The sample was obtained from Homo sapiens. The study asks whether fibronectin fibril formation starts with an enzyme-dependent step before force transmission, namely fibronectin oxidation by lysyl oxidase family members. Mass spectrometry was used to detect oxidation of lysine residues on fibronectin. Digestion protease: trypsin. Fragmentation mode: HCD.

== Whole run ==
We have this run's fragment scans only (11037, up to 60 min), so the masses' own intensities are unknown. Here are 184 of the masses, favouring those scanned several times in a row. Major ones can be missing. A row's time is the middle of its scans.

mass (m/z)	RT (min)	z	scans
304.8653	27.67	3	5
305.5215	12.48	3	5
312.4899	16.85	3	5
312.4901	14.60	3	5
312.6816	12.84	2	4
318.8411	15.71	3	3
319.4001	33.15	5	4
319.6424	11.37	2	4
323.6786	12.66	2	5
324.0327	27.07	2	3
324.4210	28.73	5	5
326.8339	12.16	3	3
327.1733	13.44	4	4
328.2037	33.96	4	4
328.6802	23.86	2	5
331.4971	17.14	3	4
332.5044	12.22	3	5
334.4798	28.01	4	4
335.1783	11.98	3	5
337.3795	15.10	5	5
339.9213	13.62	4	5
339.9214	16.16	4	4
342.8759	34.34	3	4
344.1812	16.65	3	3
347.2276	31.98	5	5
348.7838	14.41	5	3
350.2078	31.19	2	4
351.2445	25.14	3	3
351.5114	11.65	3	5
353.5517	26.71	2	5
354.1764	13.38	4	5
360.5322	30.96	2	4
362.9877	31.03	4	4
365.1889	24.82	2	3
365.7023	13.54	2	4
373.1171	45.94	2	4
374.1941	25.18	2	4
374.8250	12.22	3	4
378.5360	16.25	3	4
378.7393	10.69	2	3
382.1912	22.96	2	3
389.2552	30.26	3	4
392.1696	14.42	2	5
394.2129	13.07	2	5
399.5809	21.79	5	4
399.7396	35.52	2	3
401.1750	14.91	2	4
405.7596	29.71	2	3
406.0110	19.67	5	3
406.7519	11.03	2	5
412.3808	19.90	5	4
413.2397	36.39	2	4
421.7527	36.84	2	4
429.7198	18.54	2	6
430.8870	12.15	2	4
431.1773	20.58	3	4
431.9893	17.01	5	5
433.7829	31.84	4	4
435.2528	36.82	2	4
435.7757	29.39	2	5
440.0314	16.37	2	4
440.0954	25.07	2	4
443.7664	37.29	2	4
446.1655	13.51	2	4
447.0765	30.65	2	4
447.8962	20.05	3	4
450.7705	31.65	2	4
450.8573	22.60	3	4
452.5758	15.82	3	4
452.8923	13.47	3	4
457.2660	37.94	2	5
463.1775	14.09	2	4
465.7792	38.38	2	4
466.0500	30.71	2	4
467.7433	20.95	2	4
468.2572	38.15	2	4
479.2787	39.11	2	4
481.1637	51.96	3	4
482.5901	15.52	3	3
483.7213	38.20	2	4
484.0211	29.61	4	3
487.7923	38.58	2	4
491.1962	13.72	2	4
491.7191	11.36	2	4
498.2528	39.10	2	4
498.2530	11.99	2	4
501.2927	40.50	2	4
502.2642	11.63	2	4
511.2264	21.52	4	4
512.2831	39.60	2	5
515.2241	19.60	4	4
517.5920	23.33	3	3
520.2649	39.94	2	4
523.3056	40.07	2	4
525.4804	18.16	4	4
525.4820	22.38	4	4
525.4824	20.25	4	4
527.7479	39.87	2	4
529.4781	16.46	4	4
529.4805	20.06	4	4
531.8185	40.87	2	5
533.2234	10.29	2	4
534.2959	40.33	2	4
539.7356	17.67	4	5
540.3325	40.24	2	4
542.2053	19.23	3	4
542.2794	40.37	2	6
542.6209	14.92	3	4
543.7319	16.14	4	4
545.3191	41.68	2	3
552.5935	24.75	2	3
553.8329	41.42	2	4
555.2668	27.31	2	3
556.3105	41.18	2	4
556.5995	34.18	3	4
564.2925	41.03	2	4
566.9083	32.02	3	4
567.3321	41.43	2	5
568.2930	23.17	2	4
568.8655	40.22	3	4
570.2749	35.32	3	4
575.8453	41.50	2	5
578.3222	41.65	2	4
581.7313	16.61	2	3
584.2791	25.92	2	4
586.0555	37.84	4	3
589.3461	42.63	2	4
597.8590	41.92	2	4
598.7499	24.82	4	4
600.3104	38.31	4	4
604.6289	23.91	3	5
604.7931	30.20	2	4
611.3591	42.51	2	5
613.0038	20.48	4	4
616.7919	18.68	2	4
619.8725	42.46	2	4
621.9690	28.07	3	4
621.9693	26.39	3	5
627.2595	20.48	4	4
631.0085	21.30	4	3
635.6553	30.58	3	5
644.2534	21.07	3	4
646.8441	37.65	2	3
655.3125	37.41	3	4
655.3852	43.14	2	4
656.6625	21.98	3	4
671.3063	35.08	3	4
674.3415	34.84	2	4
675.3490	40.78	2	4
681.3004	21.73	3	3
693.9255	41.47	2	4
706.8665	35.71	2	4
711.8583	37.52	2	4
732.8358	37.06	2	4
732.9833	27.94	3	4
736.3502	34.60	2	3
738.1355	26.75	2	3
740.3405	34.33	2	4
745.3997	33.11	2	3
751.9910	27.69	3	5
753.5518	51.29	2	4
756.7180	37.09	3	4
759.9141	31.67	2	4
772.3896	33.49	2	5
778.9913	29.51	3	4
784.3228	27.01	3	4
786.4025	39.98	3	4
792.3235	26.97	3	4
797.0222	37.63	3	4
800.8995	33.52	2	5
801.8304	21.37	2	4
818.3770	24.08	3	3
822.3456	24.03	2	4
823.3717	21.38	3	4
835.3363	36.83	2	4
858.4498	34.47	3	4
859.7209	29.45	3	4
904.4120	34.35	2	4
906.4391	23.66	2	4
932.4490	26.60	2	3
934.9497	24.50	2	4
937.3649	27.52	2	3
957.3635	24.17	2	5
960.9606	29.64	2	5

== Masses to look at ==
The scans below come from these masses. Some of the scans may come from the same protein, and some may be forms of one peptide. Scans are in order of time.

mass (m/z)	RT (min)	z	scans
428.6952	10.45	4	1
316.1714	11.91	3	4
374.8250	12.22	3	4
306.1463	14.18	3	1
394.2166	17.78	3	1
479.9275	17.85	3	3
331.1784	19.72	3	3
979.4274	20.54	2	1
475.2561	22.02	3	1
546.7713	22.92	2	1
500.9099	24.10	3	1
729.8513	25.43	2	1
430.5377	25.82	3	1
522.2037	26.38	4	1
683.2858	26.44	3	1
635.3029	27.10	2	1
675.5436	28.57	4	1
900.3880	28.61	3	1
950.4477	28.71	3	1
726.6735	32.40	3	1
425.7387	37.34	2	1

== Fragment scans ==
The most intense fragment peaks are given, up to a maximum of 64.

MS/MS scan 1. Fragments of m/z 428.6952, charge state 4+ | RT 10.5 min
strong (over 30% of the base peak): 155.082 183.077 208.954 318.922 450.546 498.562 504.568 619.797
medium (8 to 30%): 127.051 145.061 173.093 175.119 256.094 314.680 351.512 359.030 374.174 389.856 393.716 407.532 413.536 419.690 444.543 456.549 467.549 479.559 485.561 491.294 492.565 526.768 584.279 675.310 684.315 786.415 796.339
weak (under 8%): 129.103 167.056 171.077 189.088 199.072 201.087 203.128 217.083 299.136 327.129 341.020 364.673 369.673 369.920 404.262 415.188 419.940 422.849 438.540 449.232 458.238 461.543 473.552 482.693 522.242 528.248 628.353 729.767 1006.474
Proposed sequence: EAGSEADHEGTHSTKR, probability 99%
Protein: Fibrinogen alpha chain (FGA, P02671)
Peak annotations: y1 +R (175.119); y3 +TK (404.262); y4 +S (491.294); y5 +H (628.353); y5²⁺ (314.680); y7 +GT (786.415); y7²⁺ (393.716); y8²⁺ +E (458.238); y9²⁺ +H (526.768); y9³⁺ (351.512); y10²⁺ +D (584.279); y10³⁺ (389.856); y11²⁺ +A (619.797); y11³⁺ (413.536); y12²⁺ +E (684.315); y12³⁺ (456.549); y13³⁺ +S (485.561); y14³⁺ +G (504.568); y15³⁺ +A (528.248); b2 +EA (201.087); y8-H2O²⁺ (449.232); y12-H2O²⁺ (675.310); b2-H2O (183.077); b4-H2O (327.129); a2 (173.093); int GS-H2O (127.051); int GS (145.061); int ST-H2O (171.077); int ST (189.088); int SE-H2O (199.072); int SE (217.083)

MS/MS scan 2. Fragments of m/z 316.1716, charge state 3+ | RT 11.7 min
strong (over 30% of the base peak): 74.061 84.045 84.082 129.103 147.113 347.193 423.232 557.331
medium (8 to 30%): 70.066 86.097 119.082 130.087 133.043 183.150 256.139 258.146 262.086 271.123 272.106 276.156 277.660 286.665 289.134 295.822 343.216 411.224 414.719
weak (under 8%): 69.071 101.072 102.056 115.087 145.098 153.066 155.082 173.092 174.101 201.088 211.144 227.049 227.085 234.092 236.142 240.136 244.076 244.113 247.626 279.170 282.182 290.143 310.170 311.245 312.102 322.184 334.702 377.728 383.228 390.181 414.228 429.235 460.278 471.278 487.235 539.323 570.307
Proposed sequence: TC(cam)KPIAEK, probability 99%
Protein: Fibronectin (FN1, P02751)
Peak annotations: y1 +K (147.113); y1²⁺ (74.061); y2 +E (276.156); y3 +A (347.193); y3²⁺ (174.101); y4 +I (460.278); y5 +P (557.331); y5²⁺ (279.170); y6²⁺ +K (343.216); y7²⁺ +C(cam) (423.232); b2 +TC(cam) (262.086); b3 +K (390.181); b4 +P (487.235); y1-H2O (129.103); y1-NH3 (130.087); y2-H2O (258.146); y5-H2O (539.323); y6-NH3²⁺ (334.702); y7-H2O²⁺ (414.228); y7-NH3²⁺ (414.719); b2-H2O (244.076); a2 (234.092); p-H2O³⁺ (310.170); int AE-CO (173.092); int PI-CO (183.150); int AE (201.088); int PI (211.144); int PIA (282.182); int C(cam)K (289.134); int PIAE (411.224); imm P (70.066); imm E-H2O (84.045); imm K-NH3 (84.082); imm L/I (86.097); imm E (102.056); imm C(cam) (133.043)

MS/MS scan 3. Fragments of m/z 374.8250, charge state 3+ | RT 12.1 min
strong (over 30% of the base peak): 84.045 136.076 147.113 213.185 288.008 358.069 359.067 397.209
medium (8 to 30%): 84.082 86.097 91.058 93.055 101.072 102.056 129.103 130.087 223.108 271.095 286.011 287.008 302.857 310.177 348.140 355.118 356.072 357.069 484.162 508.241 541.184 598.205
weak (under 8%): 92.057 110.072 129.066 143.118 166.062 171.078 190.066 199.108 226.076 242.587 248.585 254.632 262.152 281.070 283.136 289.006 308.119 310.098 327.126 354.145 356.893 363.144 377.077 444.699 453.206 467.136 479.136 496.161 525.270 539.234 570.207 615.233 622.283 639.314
Proposed sequence: (cam)-C(cam)HEGGQSYK, probability 85% or C(cam)H(cam)EGGQSYK, probability 5%
Localization is not certain.
Protein: Fibronectin (FN1, P02751)
Peak annotations (top candidate): y1 +K (147.113); y2 +Y (310.177); y3 +S (397.209); y3²⁺ (199.108); y4 +Q (525.270); y6 +GG (639.314); y8²⁺ +HE (453.206); b2 +(cam)-C(cam)H (355.118); b3 +E (484.162); b3²⁺ (242.587); b4 +G (541.184); b4²⁺ (271.095); b5 +G (598.205); y1-H2O (129.103); y1-NH3 (130.087); y4-NH3 (508.241); y5-NH3²⁺ (283.136); y6-NH3 (622.283); y8-NH3²⁺ (444.699); a1 (190.066); a2 (327.126); a5 (570.207); imm E-H2O (84.045); imm K-NH3 (84.082); imm Q (101.072); imm E (102.056); imm H (110.072); imm Y (136.076)

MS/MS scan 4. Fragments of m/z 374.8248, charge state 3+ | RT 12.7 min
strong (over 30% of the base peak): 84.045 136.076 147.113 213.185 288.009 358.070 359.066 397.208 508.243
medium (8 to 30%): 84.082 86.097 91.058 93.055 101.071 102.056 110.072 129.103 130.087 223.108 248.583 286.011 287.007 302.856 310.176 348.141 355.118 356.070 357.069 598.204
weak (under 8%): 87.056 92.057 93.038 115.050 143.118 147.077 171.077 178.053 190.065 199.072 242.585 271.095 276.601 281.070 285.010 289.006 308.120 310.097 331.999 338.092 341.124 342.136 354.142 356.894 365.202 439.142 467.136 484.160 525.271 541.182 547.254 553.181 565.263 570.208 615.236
Same precursor as scan 3. Shared peaks include scan 3's b3²⁺, b4, b4²⁺, b5, y1, y2, y3 and y4.
Proposed sequence: (cam)-C(cam)HEGGQSYK, probability 55% or C(cam)H(cam)EGGQSYK, probability 20% or other, probability 25%
Localization is not certain.
Protein: Fibronectin (FN1, P02751), if the peptide is right
Peak annotations (top candidate): y1 +K (147.113); y2 +Y (310.176); y3 +S (397.208); y4 +Q (525.271); b2 +(cam)-C(cam)H (355.118); b3 +E (484.160); b3²⁺ (242.585); b4 +G (541.182); b4²⁺ (271.095); b5 +G (598.204); y1-H2O (129.103); y1-NH3 (130.087); y2-NH3²⁺ (147.077); y4-NH3 (508.243); y5-NH3 (565.263); a1 (190.065); a5 (570.208); imm E-H2O (84.045); imm K-NH3 (84.082); imm Q (101.071); imm E (102.056); imm H (110.072); imm Y (136.076)

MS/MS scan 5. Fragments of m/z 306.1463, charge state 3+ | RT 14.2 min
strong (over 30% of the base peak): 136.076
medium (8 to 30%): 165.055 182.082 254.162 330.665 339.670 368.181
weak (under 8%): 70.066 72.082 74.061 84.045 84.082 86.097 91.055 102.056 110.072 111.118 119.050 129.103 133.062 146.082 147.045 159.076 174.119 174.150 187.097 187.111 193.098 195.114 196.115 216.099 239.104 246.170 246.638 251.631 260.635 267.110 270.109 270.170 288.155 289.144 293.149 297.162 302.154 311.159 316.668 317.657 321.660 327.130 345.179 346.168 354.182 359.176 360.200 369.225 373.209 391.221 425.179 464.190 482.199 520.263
Proposed sequence: RPHETGGY, probability 95%
Protein: Fibronectin (FN1, P02751)
Peak annotations: y1 +Y (182.082); y2 +G (239.104); b2 +RP (254.162); b3 +H (391.221); b3²⁺ (196.115); b4 +E (520.263); b4²⁺ (260.635); b5²⁺ +T (311.159); b6²⁺ +G (339.670); b7²⁺ +G (368.181); b3-H2O (373.209); b3-H2O²⁺ (187.111); b4-H2O²⁺ (251.631); b5-H2O²⁺ (302.154); b6-H2O²⁺ (330.665); b7-H2O²⁺ (359.176); int TG (159.076); int TGG (216.099); int HE (267.110); int HETG (425.179); imm P (70.066); imm T (74.061); imm E-H2O (84.045); imm E (102.056); imm H (110.072); imm Y (136.076)

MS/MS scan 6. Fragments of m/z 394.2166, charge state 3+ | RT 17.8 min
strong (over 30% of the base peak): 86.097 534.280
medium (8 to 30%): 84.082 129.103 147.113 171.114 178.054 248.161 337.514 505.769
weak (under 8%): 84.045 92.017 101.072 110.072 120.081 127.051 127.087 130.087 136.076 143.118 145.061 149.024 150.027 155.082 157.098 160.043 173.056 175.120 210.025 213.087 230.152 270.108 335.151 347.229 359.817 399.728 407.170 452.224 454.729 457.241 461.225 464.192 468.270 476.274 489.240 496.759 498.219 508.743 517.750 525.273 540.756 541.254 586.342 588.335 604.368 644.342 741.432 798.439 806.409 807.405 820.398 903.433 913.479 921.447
Proposed sequence: IGPDGHKEVTK, probability 99%
Protein: Fibrinogen alpha chain (FGA, P02671)
Peak annotations: y1 +K (147.113); y2 +T (248.161); y3 +V (347.229); y4 +E (476.274); y5 +K (604.368); y6 +H (741.432); y7²⁺ +G (399.728); y8 +D (913.479); y8²⁺ (457.241); y9²⁺ +P (505.769); y9³⁺ (337.514); y10²⁺ +G (534.280); b2 +IG (171.114); y1-H2O (129.103); y1-NH3 (130.087); y2-H2O (230.152); y9-H2O²⁺ (496.759); y10-H2O²⁺ (525.273); a2 (143.118); int GP-CO (127.087); int DG-CO (145.061); int GP (155.082); int DG (173.056); int PD (213.087); int GPD (270.108); int PDGH (407.170); int GHKE (452.224); imm E-H2O (84.045); imm K-NH3 (84.082); imm L/I (86.097); imm H (110.072)

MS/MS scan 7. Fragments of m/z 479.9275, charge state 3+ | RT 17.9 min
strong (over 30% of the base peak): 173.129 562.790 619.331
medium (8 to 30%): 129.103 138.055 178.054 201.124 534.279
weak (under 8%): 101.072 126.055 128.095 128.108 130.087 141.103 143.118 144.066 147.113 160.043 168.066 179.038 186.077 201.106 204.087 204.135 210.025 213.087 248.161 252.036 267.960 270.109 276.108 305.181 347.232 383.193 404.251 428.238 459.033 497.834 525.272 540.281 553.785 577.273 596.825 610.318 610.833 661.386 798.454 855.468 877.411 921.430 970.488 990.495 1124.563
Proposed sequence: TVIGPDGHK(cam)EVTK, probability 35% or TVIGPDGHKE(cam)VTK, probability 30% or TVIGPDGH(cam)KEVTK, probability 5% or other, probability 30%
Localization is not certain.
Protein: Fibrinogen alpha chain (FGA, P02671), if the peptide is right
Peak annotations (top candidate): y1 +K (147.113); y2 +T (248.161); y3 +V (347.232); y5 +K(cam)E (661.386); y6 +H (798.454); y7 +G (855.468); y7²⁺ (428.238); y8 +D (970.488); y9²⁺ +P (534.279); y10 +G (1124.563); y10²⁺ (562.790); y11²⁺ +I (619.331); b2 +TV (201.124); y1-H2O (129.103); y1-NH3 (130.087); y9-H2O²⁺ (525.272); y10-H2O²⁺ (553.785); a2 (173.129); int PD (213.087); int GPD (270.109); int IGPD (383.193)

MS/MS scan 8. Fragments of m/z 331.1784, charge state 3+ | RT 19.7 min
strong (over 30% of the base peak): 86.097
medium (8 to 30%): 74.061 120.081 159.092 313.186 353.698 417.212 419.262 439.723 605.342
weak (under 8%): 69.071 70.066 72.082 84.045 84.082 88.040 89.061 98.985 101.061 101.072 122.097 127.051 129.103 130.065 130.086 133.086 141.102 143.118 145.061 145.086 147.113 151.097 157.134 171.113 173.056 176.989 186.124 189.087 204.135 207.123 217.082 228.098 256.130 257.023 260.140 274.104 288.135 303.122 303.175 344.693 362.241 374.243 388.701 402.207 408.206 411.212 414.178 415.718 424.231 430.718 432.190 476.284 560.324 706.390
Proposed sequence: IGDTWSK(cam)K, probability 70% or other, probability 30%
Protein: Fibronectin (FN1, P02751), if the peptide is right
Peak annotations: y1 +K (147.113); y1²⁺ (74.061); y3 +SK(cam) (419.262); y4 +W (605.342); y4²⁺ (303.175); y5 +T (706.390); y5²⁺ (353.698); y6²⁺ +D (411.212); y7²⁺ +G (439.723); b2 +IG (171.113); y1-H2O (129.103); y1-NH3 (130.086); y5-H2O²⁺ (344.693); y6-H2O²⁺ (402.207); y7-H2O²⁺ (430.718); a2 (143.118); int GD-CO (145.061); int GD (173.056); int DT-CO (189.087); int DT (217.082); int TW-CO (260.140); int GDT (274.104); int TW (288.135); imm K-NH3 (84.082); imm L/I (86.097); imm D (88.040); imm W (159.092)

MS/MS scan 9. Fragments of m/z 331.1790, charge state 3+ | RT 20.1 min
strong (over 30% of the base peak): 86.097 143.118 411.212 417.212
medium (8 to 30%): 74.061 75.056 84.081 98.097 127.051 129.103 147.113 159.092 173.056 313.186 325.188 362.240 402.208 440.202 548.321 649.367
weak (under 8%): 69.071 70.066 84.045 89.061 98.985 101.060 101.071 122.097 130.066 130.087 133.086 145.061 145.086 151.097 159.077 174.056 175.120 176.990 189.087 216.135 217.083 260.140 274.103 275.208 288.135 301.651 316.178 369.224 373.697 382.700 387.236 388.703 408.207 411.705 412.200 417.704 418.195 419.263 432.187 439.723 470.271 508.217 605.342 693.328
Proposed sequence: (cam)-IGDTWSKK, probability 60% or IGD(cam)TWSKK, probability 10% or other, probability 30%
Localization is not certain.
Protein: Fibronectin (FN1, P02751), if the peptide is right
Peak annotations (top candidate): y1 +K (147.113); y1²⁺ (74.061); y2 +K (275.208); y3 +S (362.240); y4 +W (548.321); y5 +T (649.367); y5²⁺ (325.188); y6²⁺ +D (382.700); y7²⁺ +G (411.212); y1-H2O (129.103); y1-NH3 (130.087); y5-H2O²⁺ (316.178); y6-H2O²⁺ (373.697); y7-H2O²⁺ (402.208); a1 (143.118); int GD-CO (145.061); int GD (173.056); int DT-CO (189.087); int SK (216.135); int DT (217.083); int TW-CO (260.140); int GDT (274.103); int TW (288.135); imm K-NH3 (84.081); imm L/I (86.097); imm W (159.092)

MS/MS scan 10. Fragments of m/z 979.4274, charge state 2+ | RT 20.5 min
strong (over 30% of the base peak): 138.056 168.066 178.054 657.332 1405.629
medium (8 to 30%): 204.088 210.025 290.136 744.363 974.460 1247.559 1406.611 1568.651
Proposed sequence: GGSTSYGTGSETESPRNPSS, probability 90%
Protein: Fibrinogen alpha chain (FGA, P02671)
Peak annotations: y3 +PSS (290.136); y6 +PRN (657.332); y7 +S (744.363); y9 +TE (974.460); y12 +GSE (1247.559); y14 +GT (1405.629)

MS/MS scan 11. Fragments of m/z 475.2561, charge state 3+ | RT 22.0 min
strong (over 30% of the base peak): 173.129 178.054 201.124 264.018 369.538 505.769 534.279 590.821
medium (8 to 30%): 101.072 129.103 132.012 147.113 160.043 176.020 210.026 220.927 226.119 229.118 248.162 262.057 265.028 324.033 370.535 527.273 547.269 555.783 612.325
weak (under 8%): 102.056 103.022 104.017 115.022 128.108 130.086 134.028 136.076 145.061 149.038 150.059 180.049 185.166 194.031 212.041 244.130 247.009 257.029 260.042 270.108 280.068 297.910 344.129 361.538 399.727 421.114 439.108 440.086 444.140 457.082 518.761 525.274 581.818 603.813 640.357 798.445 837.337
Relative to scan 6, this peptide measures about 243.12 Da heavier. The peaks in common include that scan's y1, y2, y7²⁺, y9²⁺ and y10²⁺.
Proposed sequence: (carb)-TVIGPDGHKEVTK, probability 85% or other, probability 15%
Protein: Fibrinogen alpha chain (FGA, P02671)
Peak annotations: y1 +K (147.113); y2 +T (248.162); y7 (798.445); y7²⁺ (399.727); y9²⁺ +PD (505.769); y10²⁺ +G (534.279); y11²⁺ +I (590.821); y12²⁺ +V (640.357); b1 +(carb)-T (145.061); b2 +V (244.130); y1-H2O (129.103); y1-NH3 (130.086); y10-H2O²⁺ (525.274); y11-H2O²⁺ (581.818); b2-H2O (226.119); int GPD (270.108); imm E (102.056)

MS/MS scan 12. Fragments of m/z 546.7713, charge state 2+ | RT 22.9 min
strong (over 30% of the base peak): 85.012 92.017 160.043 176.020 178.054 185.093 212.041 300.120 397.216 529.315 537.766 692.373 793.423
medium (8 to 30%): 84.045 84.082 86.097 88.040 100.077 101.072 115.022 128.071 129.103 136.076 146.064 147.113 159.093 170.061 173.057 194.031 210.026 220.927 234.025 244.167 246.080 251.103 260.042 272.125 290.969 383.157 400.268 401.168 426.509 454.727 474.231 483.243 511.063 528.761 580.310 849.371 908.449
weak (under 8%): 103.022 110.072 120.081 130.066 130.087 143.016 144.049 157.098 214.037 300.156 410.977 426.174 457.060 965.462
Proposed sequence: (fo)-VGDTYERPK, probability 90%
Protein: Fibronectin (FN1, P02751)
Peak annotations: y1 +K (147.113); y2 +P (244.167); y3 +R (400.268); y4 +E (529.315); y5 +Y (692.373); y6 +T (793.423); y6²⁺ (397.216); y7 +D (908.449); y7²⁺ (454.727); y8 +G (965.462); y8²⁺ (483.243); b1 +(fo)-V (128.071); b2 +G (185.093); b3 +D (300.120); b4 +T (401.168); b7 +YER (849.371); y1-H2O (129.103); y1-NH3 (130.087); y8-H2O²⁺ (474.231); b4-H2O (383.157); a1 (100.077); a2 (157.098); a3 (272.125); p-H2O²⁺ (537.766); imm E-H2O (84.045); imm K-NH3 (84.082); imm D (88.040); imm Y (136.076)

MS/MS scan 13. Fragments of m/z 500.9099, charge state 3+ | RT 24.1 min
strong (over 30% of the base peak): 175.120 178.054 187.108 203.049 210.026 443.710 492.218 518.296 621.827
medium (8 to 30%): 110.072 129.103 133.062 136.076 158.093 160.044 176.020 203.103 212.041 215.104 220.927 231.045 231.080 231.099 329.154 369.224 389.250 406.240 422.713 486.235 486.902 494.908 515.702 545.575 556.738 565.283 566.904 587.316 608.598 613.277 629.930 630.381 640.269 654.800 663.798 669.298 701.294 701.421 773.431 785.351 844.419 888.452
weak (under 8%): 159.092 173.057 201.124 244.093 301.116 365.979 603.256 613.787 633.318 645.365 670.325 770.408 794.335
Proposed sequence: unidentified

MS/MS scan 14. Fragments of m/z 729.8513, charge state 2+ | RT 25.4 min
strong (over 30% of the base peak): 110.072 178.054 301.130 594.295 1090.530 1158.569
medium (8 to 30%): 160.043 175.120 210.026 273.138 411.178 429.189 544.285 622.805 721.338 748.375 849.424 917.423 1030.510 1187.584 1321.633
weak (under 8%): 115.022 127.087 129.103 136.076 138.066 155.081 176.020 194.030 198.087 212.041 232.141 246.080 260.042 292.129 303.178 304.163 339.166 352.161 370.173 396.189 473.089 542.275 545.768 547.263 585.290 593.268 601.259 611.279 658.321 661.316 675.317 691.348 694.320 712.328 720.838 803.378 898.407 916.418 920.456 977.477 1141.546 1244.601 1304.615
Proposed sequence: HYQINQQWE(cam)R, probability 50% or other, probability 50%
Protein: Fibronectin (FN1, P02751), if the peptide is right
Peak annotations: y1 +R (175.120); y3 +WE(cam) (547.263); y4 +Q (675.317); y5 +Q (803.378); y6 +N (917.423); y7 +I (1030.510); y8 +Q (1158.569); y9 +Y (1321.633); y9²⁺ (661.316); b2 +HY (301.130); b3 +Q (429.189); b4 +I (542.275); y8-NH3 (1141.546); y9-NH3 (1304.615); b3-H2O (411.178); a2 (273.138); p-H2O²⁺ (720.838); p-NH3²⁺ (721.338); int YQ (292.129); imm H (110.072); imm Y (136.076)

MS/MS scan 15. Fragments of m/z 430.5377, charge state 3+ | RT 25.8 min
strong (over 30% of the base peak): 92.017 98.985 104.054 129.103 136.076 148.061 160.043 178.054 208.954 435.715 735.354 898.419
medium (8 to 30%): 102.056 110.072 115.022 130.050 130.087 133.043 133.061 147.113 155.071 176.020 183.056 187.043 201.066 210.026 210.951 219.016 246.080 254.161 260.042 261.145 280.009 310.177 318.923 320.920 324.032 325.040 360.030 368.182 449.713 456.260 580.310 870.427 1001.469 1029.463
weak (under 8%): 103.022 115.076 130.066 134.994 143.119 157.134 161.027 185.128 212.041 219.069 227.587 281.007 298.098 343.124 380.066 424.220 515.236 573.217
Proposed sequence: RPHETGGYMLE, probability 99%
Protein: Fibronectin (FN1, P02751)
Peak annotations: y1 +E (148.061); y2 +L (261.145); b2 +RP (254.161); b7 (735.354); b7²⁺ (368.182); b8 +Y (898.419); b8²⁺ (449.713); b9 +M (1029.463); b9²⁺ (515.236); y1-H2O (130.050); a8 (870.427); a9 (1001.469); imm E (102.056); imm M (104.054); imm H (110.072); imm Y (136.076)

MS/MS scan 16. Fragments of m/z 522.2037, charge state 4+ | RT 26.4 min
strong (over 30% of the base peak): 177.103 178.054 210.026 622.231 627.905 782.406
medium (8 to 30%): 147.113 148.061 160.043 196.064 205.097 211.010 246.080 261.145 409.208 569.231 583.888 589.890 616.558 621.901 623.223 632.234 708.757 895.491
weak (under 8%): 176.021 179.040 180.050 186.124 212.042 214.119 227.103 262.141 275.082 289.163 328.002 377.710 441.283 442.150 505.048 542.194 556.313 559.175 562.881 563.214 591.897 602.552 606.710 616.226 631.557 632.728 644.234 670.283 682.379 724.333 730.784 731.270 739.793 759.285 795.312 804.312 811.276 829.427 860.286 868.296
Proposed sequence: GFNC(cam)ESKPEAEETC(cam)FDK and a calcium ion in place of two protons (+37.947 Da), position not fixed by the fragments, probability 90%
Protein: Fibronectin (FN1, P02751)
Peak annotations: y1 +K (147.113); y2 +D (262.141); y3 +F (409.208); y4 +C(cam) (569.231); y5 +T (670.283); y10²⁺ (632.234); y12²⁺ +SK (739.793); y13²⁺ +E (804.312); y14³⁺ +C(cam) (589.890); y15³⁺ +N (627.905); b2 +GF (205.097); b11²⁺ (644.234); b12²⁺ +E (708.757); b13²⁺ +T (759.285); y10-H2O²⁺ (623.223); y12-H2O²⁺ (730.784); y12-NH3²⁺ (731.270); y13-H2O²⁺ (795.312); a2 (177.103)

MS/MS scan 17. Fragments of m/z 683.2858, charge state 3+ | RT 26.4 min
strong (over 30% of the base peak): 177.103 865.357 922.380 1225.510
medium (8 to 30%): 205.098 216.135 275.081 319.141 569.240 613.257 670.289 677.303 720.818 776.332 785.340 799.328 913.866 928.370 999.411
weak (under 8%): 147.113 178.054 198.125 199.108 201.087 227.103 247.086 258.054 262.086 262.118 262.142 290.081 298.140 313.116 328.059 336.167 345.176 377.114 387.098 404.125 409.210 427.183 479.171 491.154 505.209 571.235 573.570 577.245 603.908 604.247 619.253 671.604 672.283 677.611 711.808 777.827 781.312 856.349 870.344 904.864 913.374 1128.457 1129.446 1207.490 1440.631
Compared with scan 16, this peptide measures about 37.95 Da lighter. Shared peaks include scan 16's b2, y1, y2, y3, y4 and y5. Shifted by that mass, divided by the ion's charge: scan 16's y10²⁺ to 613.257, y12²⁺ to 720.818, y13²⁺ to 785.340, y14³⁺ to 577.245.
Proposed sequence: GFNC(cam)ESKPEAEETC(cam)FDK, probability 99%
Protein: Fibronectin (FN1, P02751)
Peak annotations: y1 +K (147.113); y2 +D (262.142); y3 +F (409.210); y4 +C(cam) (569.240); y5 +T (670.289); y6 +E (799.328); y7 +E (928.370); y8 +A (999.411); y9 +E (1128.457); y10 +P (1225.510); y10²⁺ (613.257); y11²⁺ +K (677.303); y12 +S (1440.631); y12²⁺ (720.818); y13²⁺ +E (785.340); y14²⁺ +C(cam) (865.357); y14³⁺ (577.245); y15²⁺ +N (922.380); b2 +GF (205.098); b3 +N (319.141); b4 +C(cam) (479.171); y6-H2O (781.312); y10-H2O (1207.490); y10-H2O²⁺ (604.247); y12-H2O²⁺ (711.808); y13-H2O²⁺ (776.332); y14-H2O²⁺ (856.349); y15-H2O²⁺ (913.374); y15-NH3²⁺ (913.866); a2 (177.103); p-NH3³⁺ (677.611); int SK-H2O (198.125); int PE-CO (199.108); int EA (201.087); int SK (216.135); int PE (227.103); int NC(cam)-CO (247.086); int TC(cam) (262.086); int FN (262.118); int NC(cam) (275.081); int C(cam)E (290.081); int PEA (298.140); int ESK (345.176); int C(cam)ES (377.114); int NC(cam)E (404.125); int PEAE (427.183); int NC(cam)ES (491.154); int C(cam)ESK (505.209)

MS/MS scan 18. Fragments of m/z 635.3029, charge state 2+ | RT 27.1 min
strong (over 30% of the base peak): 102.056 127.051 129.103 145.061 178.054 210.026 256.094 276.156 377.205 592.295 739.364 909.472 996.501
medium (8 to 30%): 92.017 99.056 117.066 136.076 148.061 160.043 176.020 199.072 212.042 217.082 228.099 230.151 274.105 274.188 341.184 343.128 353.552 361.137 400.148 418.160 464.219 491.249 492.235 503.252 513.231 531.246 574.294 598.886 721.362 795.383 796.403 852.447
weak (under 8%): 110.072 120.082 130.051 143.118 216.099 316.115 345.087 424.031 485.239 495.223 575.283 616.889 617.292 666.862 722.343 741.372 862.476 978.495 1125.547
Proposed sequence: GSESGIFTNTKE, probability 99%
Protein: Fibrinogen alpha chain (FGA, P02671)
Peak annotations: y1 +E (148.061); y2 +K (276.156); y3 +T (377.205); y4 +N (491.249); y5 +T (592.295); y6 +F (739.364); y7 +I (852.447); y8 +G (909.472); y9 +S (996.501); y10 +E (1125.547); b2 +GS (145.061); b3 +E (274.105); b4 +S (361.137); b5 +G (418.160); b6 +I (531.246); y1-H2O (130.051); y6-H2O (721.362); y6-NH3 (722.343); y9-H2O (978.495); b2-H2O (127.051); b3-H2O (256.094); b4-H2O (343.128); b5-H2O (400.148); b6-H2O (513.231); a2 (117.066); a6 (503.252); int SE-H2O (199.072); int TN (216.099); int SE (217.082); int TK (230.151); int FTNT (464.219); imm E (102.056); imm F (120.082)

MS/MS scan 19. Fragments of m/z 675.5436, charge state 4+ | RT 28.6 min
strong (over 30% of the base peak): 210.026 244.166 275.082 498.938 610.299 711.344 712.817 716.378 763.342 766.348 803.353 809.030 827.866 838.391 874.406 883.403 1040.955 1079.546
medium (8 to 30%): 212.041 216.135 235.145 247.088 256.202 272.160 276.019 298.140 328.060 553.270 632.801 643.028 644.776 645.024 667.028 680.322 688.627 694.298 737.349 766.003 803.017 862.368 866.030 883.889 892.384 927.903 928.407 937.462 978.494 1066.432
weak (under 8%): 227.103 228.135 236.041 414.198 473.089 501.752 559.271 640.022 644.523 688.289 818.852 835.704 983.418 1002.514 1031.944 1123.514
Proposed sequence: NC(cam)ESKPEAEETC(cam)FDKYTGNTYR, probability 99%
Protein: Fibronectin (FN1, P02751)
Peak annotations: y4 (553.270); y5 +G (610.299); y6 +T (711.344); y7 +Y (874.406); y8 +K (1002.514); y8²⁺ (501.752); y9²⁺ +D (559.271); y10²⁺ +F (632.801); y11²⁺ +C(cam) (712.817); y12²⁺ +T (763.342); y13²⁺ +E (827.866); y14²⁺ +E (892.384); y15²⁺ +A (927.903); y17²⁺ +PE (1040.955); y17³⁺ (694.298); y19³⁺ +SK (766.003); y20³⁺ +E (809.030); y21³⁺ +C(cam) (862.368); b2 +NC(cam) (275.082); y13-H2O²⁺ (818.852); y16-H2O²⁺ (983.418); y17-H2O²⁺ (1031.944); a2 (247.088); int SK (216.135); int PE (227.103); int PEA (298.140); y15²⁺ iso1 (928.407)

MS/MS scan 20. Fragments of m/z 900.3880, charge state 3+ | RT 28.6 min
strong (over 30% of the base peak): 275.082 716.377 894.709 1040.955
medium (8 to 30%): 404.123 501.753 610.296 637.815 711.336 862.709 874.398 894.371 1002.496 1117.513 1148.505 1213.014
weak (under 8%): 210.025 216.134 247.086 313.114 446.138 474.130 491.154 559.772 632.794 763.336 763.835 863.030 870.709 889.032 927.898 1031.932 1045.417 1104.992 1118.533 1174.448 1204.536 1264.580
The same neutral mass as scan 19, in a different charge state and at about the same time. Recurring here: scan 19's y6, y7, y8, y8²⁺, y10²⁺, y12²⁺, y15²⁺ and y17²⁺.
Proposed sequence: NC(cam)ESKPEAEETC(cam)FDKYTGNTYR, probability 99%
Protein: Fibronectin (FN1, P02751)
Peak annotations: y5 (610.296); y6 +T (711.336); y7 +Y (874.398); y8 +K (1002.496); y8²⁺ (501.753); y9 +D (1117.513); y10 +F (1264.580); y10²⁺ (632.794); y12²⁺ +TC(cam) (763.336); y15²⁺ +AEE (927.898); y17²⁺ +PE (1040.955); y18²⁺ +K (1104.992); y19²⁺ +S (1148.505); y20²⁺ +E (1213.014); b2 +NC(cam) (275.082); b3 +E (404.123); b4 +S (491.154); b9 (1045.417); b10 +E (1174.448); y17-H2O²⁺ (1031.932); y20-NH3²⁺ (1204.536); b4-NH3 (474.130); a2 (247.086); p-H2O³⁺ (894.371); p-NH3³⁺ (894.709); int SK (216.134); y12²⁺ iso1 (763.835)

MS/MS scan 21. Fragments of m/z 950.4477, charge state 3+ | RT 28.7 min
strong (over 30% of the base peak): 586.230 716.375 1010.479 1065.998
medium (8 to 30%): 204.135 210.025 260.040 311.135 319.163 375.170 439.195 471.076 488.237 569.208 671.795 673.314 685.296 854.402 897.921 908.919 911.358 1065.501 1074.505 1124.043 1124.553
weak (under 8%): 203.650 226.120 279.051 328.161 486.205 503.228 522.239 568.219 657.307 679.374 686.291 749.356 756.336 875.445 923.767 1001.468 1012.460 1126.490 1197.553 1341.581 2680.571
Proposed sequence: QAQQM(ox)VQPQSPVAVSQSKPGC(cam)YDN(deam)GK, probability 99%
Protein: Fibronectin (FN1, P02751)
Peak annotations: y2 +GK (204.135); y3 +N(deam) (319.163); y8 (911.358); y10 +SK (1126.490); y12 +SQ (1341.581); y14²⁺ +AV (756.336); y16²⁺ +PV (854.402); y17²⁺ +S (897.921); y19²⁺ +PQ (1010.479); y20²⁺ +Q (1074.505); y21²⁺ +V (1124.043); y22²⁺ +M(ox) (1197.553); b3 +QAQ (328.161); y19-H2O²⁺ (1001.468); y20-H2O²⁺ (1065.501); y20-NH3²⁺ (1065.998); b3-NH3 (311.135); b4-NH3 (439.195); b5-NH3 (586.230); b6-NH3 (685.296); int QP (226.120); int QM(ox)V (375.170); int QQM(ox)V (503.228); y21²⁺ iso1 (1124.553)

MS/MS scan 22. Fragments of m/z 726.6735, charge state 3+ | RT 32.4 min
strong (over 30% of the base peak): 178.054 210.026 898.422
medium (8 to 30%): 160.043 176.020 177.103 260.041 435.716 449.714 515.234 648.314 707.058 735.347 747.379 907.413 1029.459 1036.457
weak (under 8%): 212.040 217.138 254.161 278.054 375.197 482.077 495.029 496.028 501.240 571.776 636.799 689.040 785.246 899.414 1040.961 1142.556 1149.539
Against scan 15, the neutral mass is about 888.41 Da heavier. The peaks in common include that scan's b2, b7, b8, b8²⁺, b9 and b9²⁺. Shifted by that mass: that scan's y1 to 1036.457 (y9 here), y2 to 1149.539 (y10 here).
Proposed sequence: RPHETGGYMLEC(cam)VC(cam)LGNGK, probability 99%
Protein: Fibronectin (FN1, P02751)
Peak annotations: y4 (375.197); y6 +C(cam)L (648.314); y7 +V (747.379); y8 +C(cam) (907.413); y9 +E (1036.457); y10 +L (1149.539); b2 +RP (254.161); b7 (735.347); b8 +Y (898.422); b8²⁺ (449.714); b9 +M (1029.459); b9²⁺ (515.234); b10 +L (1142.556); b10²⁺ (571.776)

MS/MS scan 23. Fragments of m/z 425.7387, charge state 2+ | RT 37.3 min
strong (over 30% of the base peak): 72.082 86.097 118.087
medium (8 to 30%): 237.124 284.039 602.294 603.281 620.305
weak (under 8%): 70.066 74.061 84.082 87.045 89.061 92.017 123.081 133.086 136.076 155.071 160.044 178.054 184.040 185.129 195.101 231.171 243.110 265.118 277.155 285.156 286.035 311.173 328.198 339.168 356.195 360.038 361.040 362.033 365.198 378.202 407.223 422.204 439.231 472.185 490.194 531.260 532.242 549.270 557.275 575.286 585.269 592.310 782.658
Proposed sequence: TYLGNALV, probability 95%
Protein: Fibronectin (FN1, P02751)
Peak annotations: y1 +V (118.087); y2 +L (231.171); b2 +TY (265.118); b3 +L (378.202); b5 +GN (549.270); b6 +A (620.305); b5-H2O (531.260); b5-NH3 (532.242); b6-H2O (602.294); b6-NH3 (603.281); a1 (74.061); a2 (237.124); a6 (592.310); int AL (185.129); int GNA (243.110); int YL (277.155); int LGN (285.156); int LGNA (356.195); imm V (72.082); imm L/I (86.097); imm Y (136.076)

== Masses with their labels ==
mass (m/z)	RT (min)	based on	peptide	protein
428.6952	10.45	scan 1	EAGSEADHEGTHSTKR	FGA
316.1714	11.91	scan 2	TC(cam)KPIAEK	FN1
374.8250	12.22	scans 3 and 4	(cam)-C(cam)HEGGQSYK (site uncertain)	FN1
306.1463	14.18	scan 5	RPHETGGY	FN1
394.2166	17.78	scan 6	IGPDGHKEVTK	FGA
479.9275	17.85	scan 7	TVIGPDGHK(cam)EVTK (only a guess)	FGA, if the peptide is right
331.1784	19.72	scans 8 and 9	IGDTWSK(cam)K (uncertain)	FN1, if the peptide is right
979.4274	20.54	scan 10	GGSTSYGTGSETESPRNPSS	FGA
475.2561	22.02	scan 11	(carb)-TVIGPDGHKEVTK	FGA
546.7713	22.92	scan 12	(fo)-VGDTYERPK	FN1
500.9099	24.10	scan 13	unlabelled	-
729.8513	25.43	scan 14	HYQINQQWE(cam)R (uncertain)	FN1, if the peptide is right
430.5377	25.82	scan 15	RPHETGGYMLE	FN1
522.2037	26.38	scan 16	GFNC(cam)ESKPEAEETC(cam)FDK + a calcium ion in place of two protons (+37.947 Da) (site open)	FN1
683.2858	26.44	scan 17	GFNC(cam)ESKPEAEETC(cam)FDK	FN1
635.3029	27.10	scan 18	GSESGIFTNTKE	FGA
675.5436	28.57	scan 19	NC(cam)ESKPEAEETC(cam)FDKYTGNTYR	FN1
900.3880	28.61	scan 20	NC(cam)ESKPEAEETC(cam)FDKYTGNTYR	FN1
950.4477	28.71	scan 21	QAQQM(ox)VQPQSPVAVSQSKPGC(cam)YDN(deam)GK	FN1
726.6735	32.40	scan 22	RPHETGGYMLEC(cam)VC(cam)LGNGK	FN1
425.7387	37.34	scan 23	TYLGNALV	FN1

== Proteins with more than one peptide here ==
- Scans 1, 6, 10, 11 and 18: 5 peptides of Fibrinogen alpha chain (FGA, P02671). These scans cover residues 272-291, 468-480, 548-559 and 606-621 of its 866 residues. Scan 7 may belong here too.
- Scans 2, 3, 5, 12, 15, 16, 17, 19, 20, 21, 22 and 23: 10 peptides of Fibronectin (FN1, P02751). These scans cover residues 32-57, 68-75, 84-116, 141-149, 156-174 and 178-185 of its 2477 residues. Scans 4, 8, 9 and 14 may belong here too.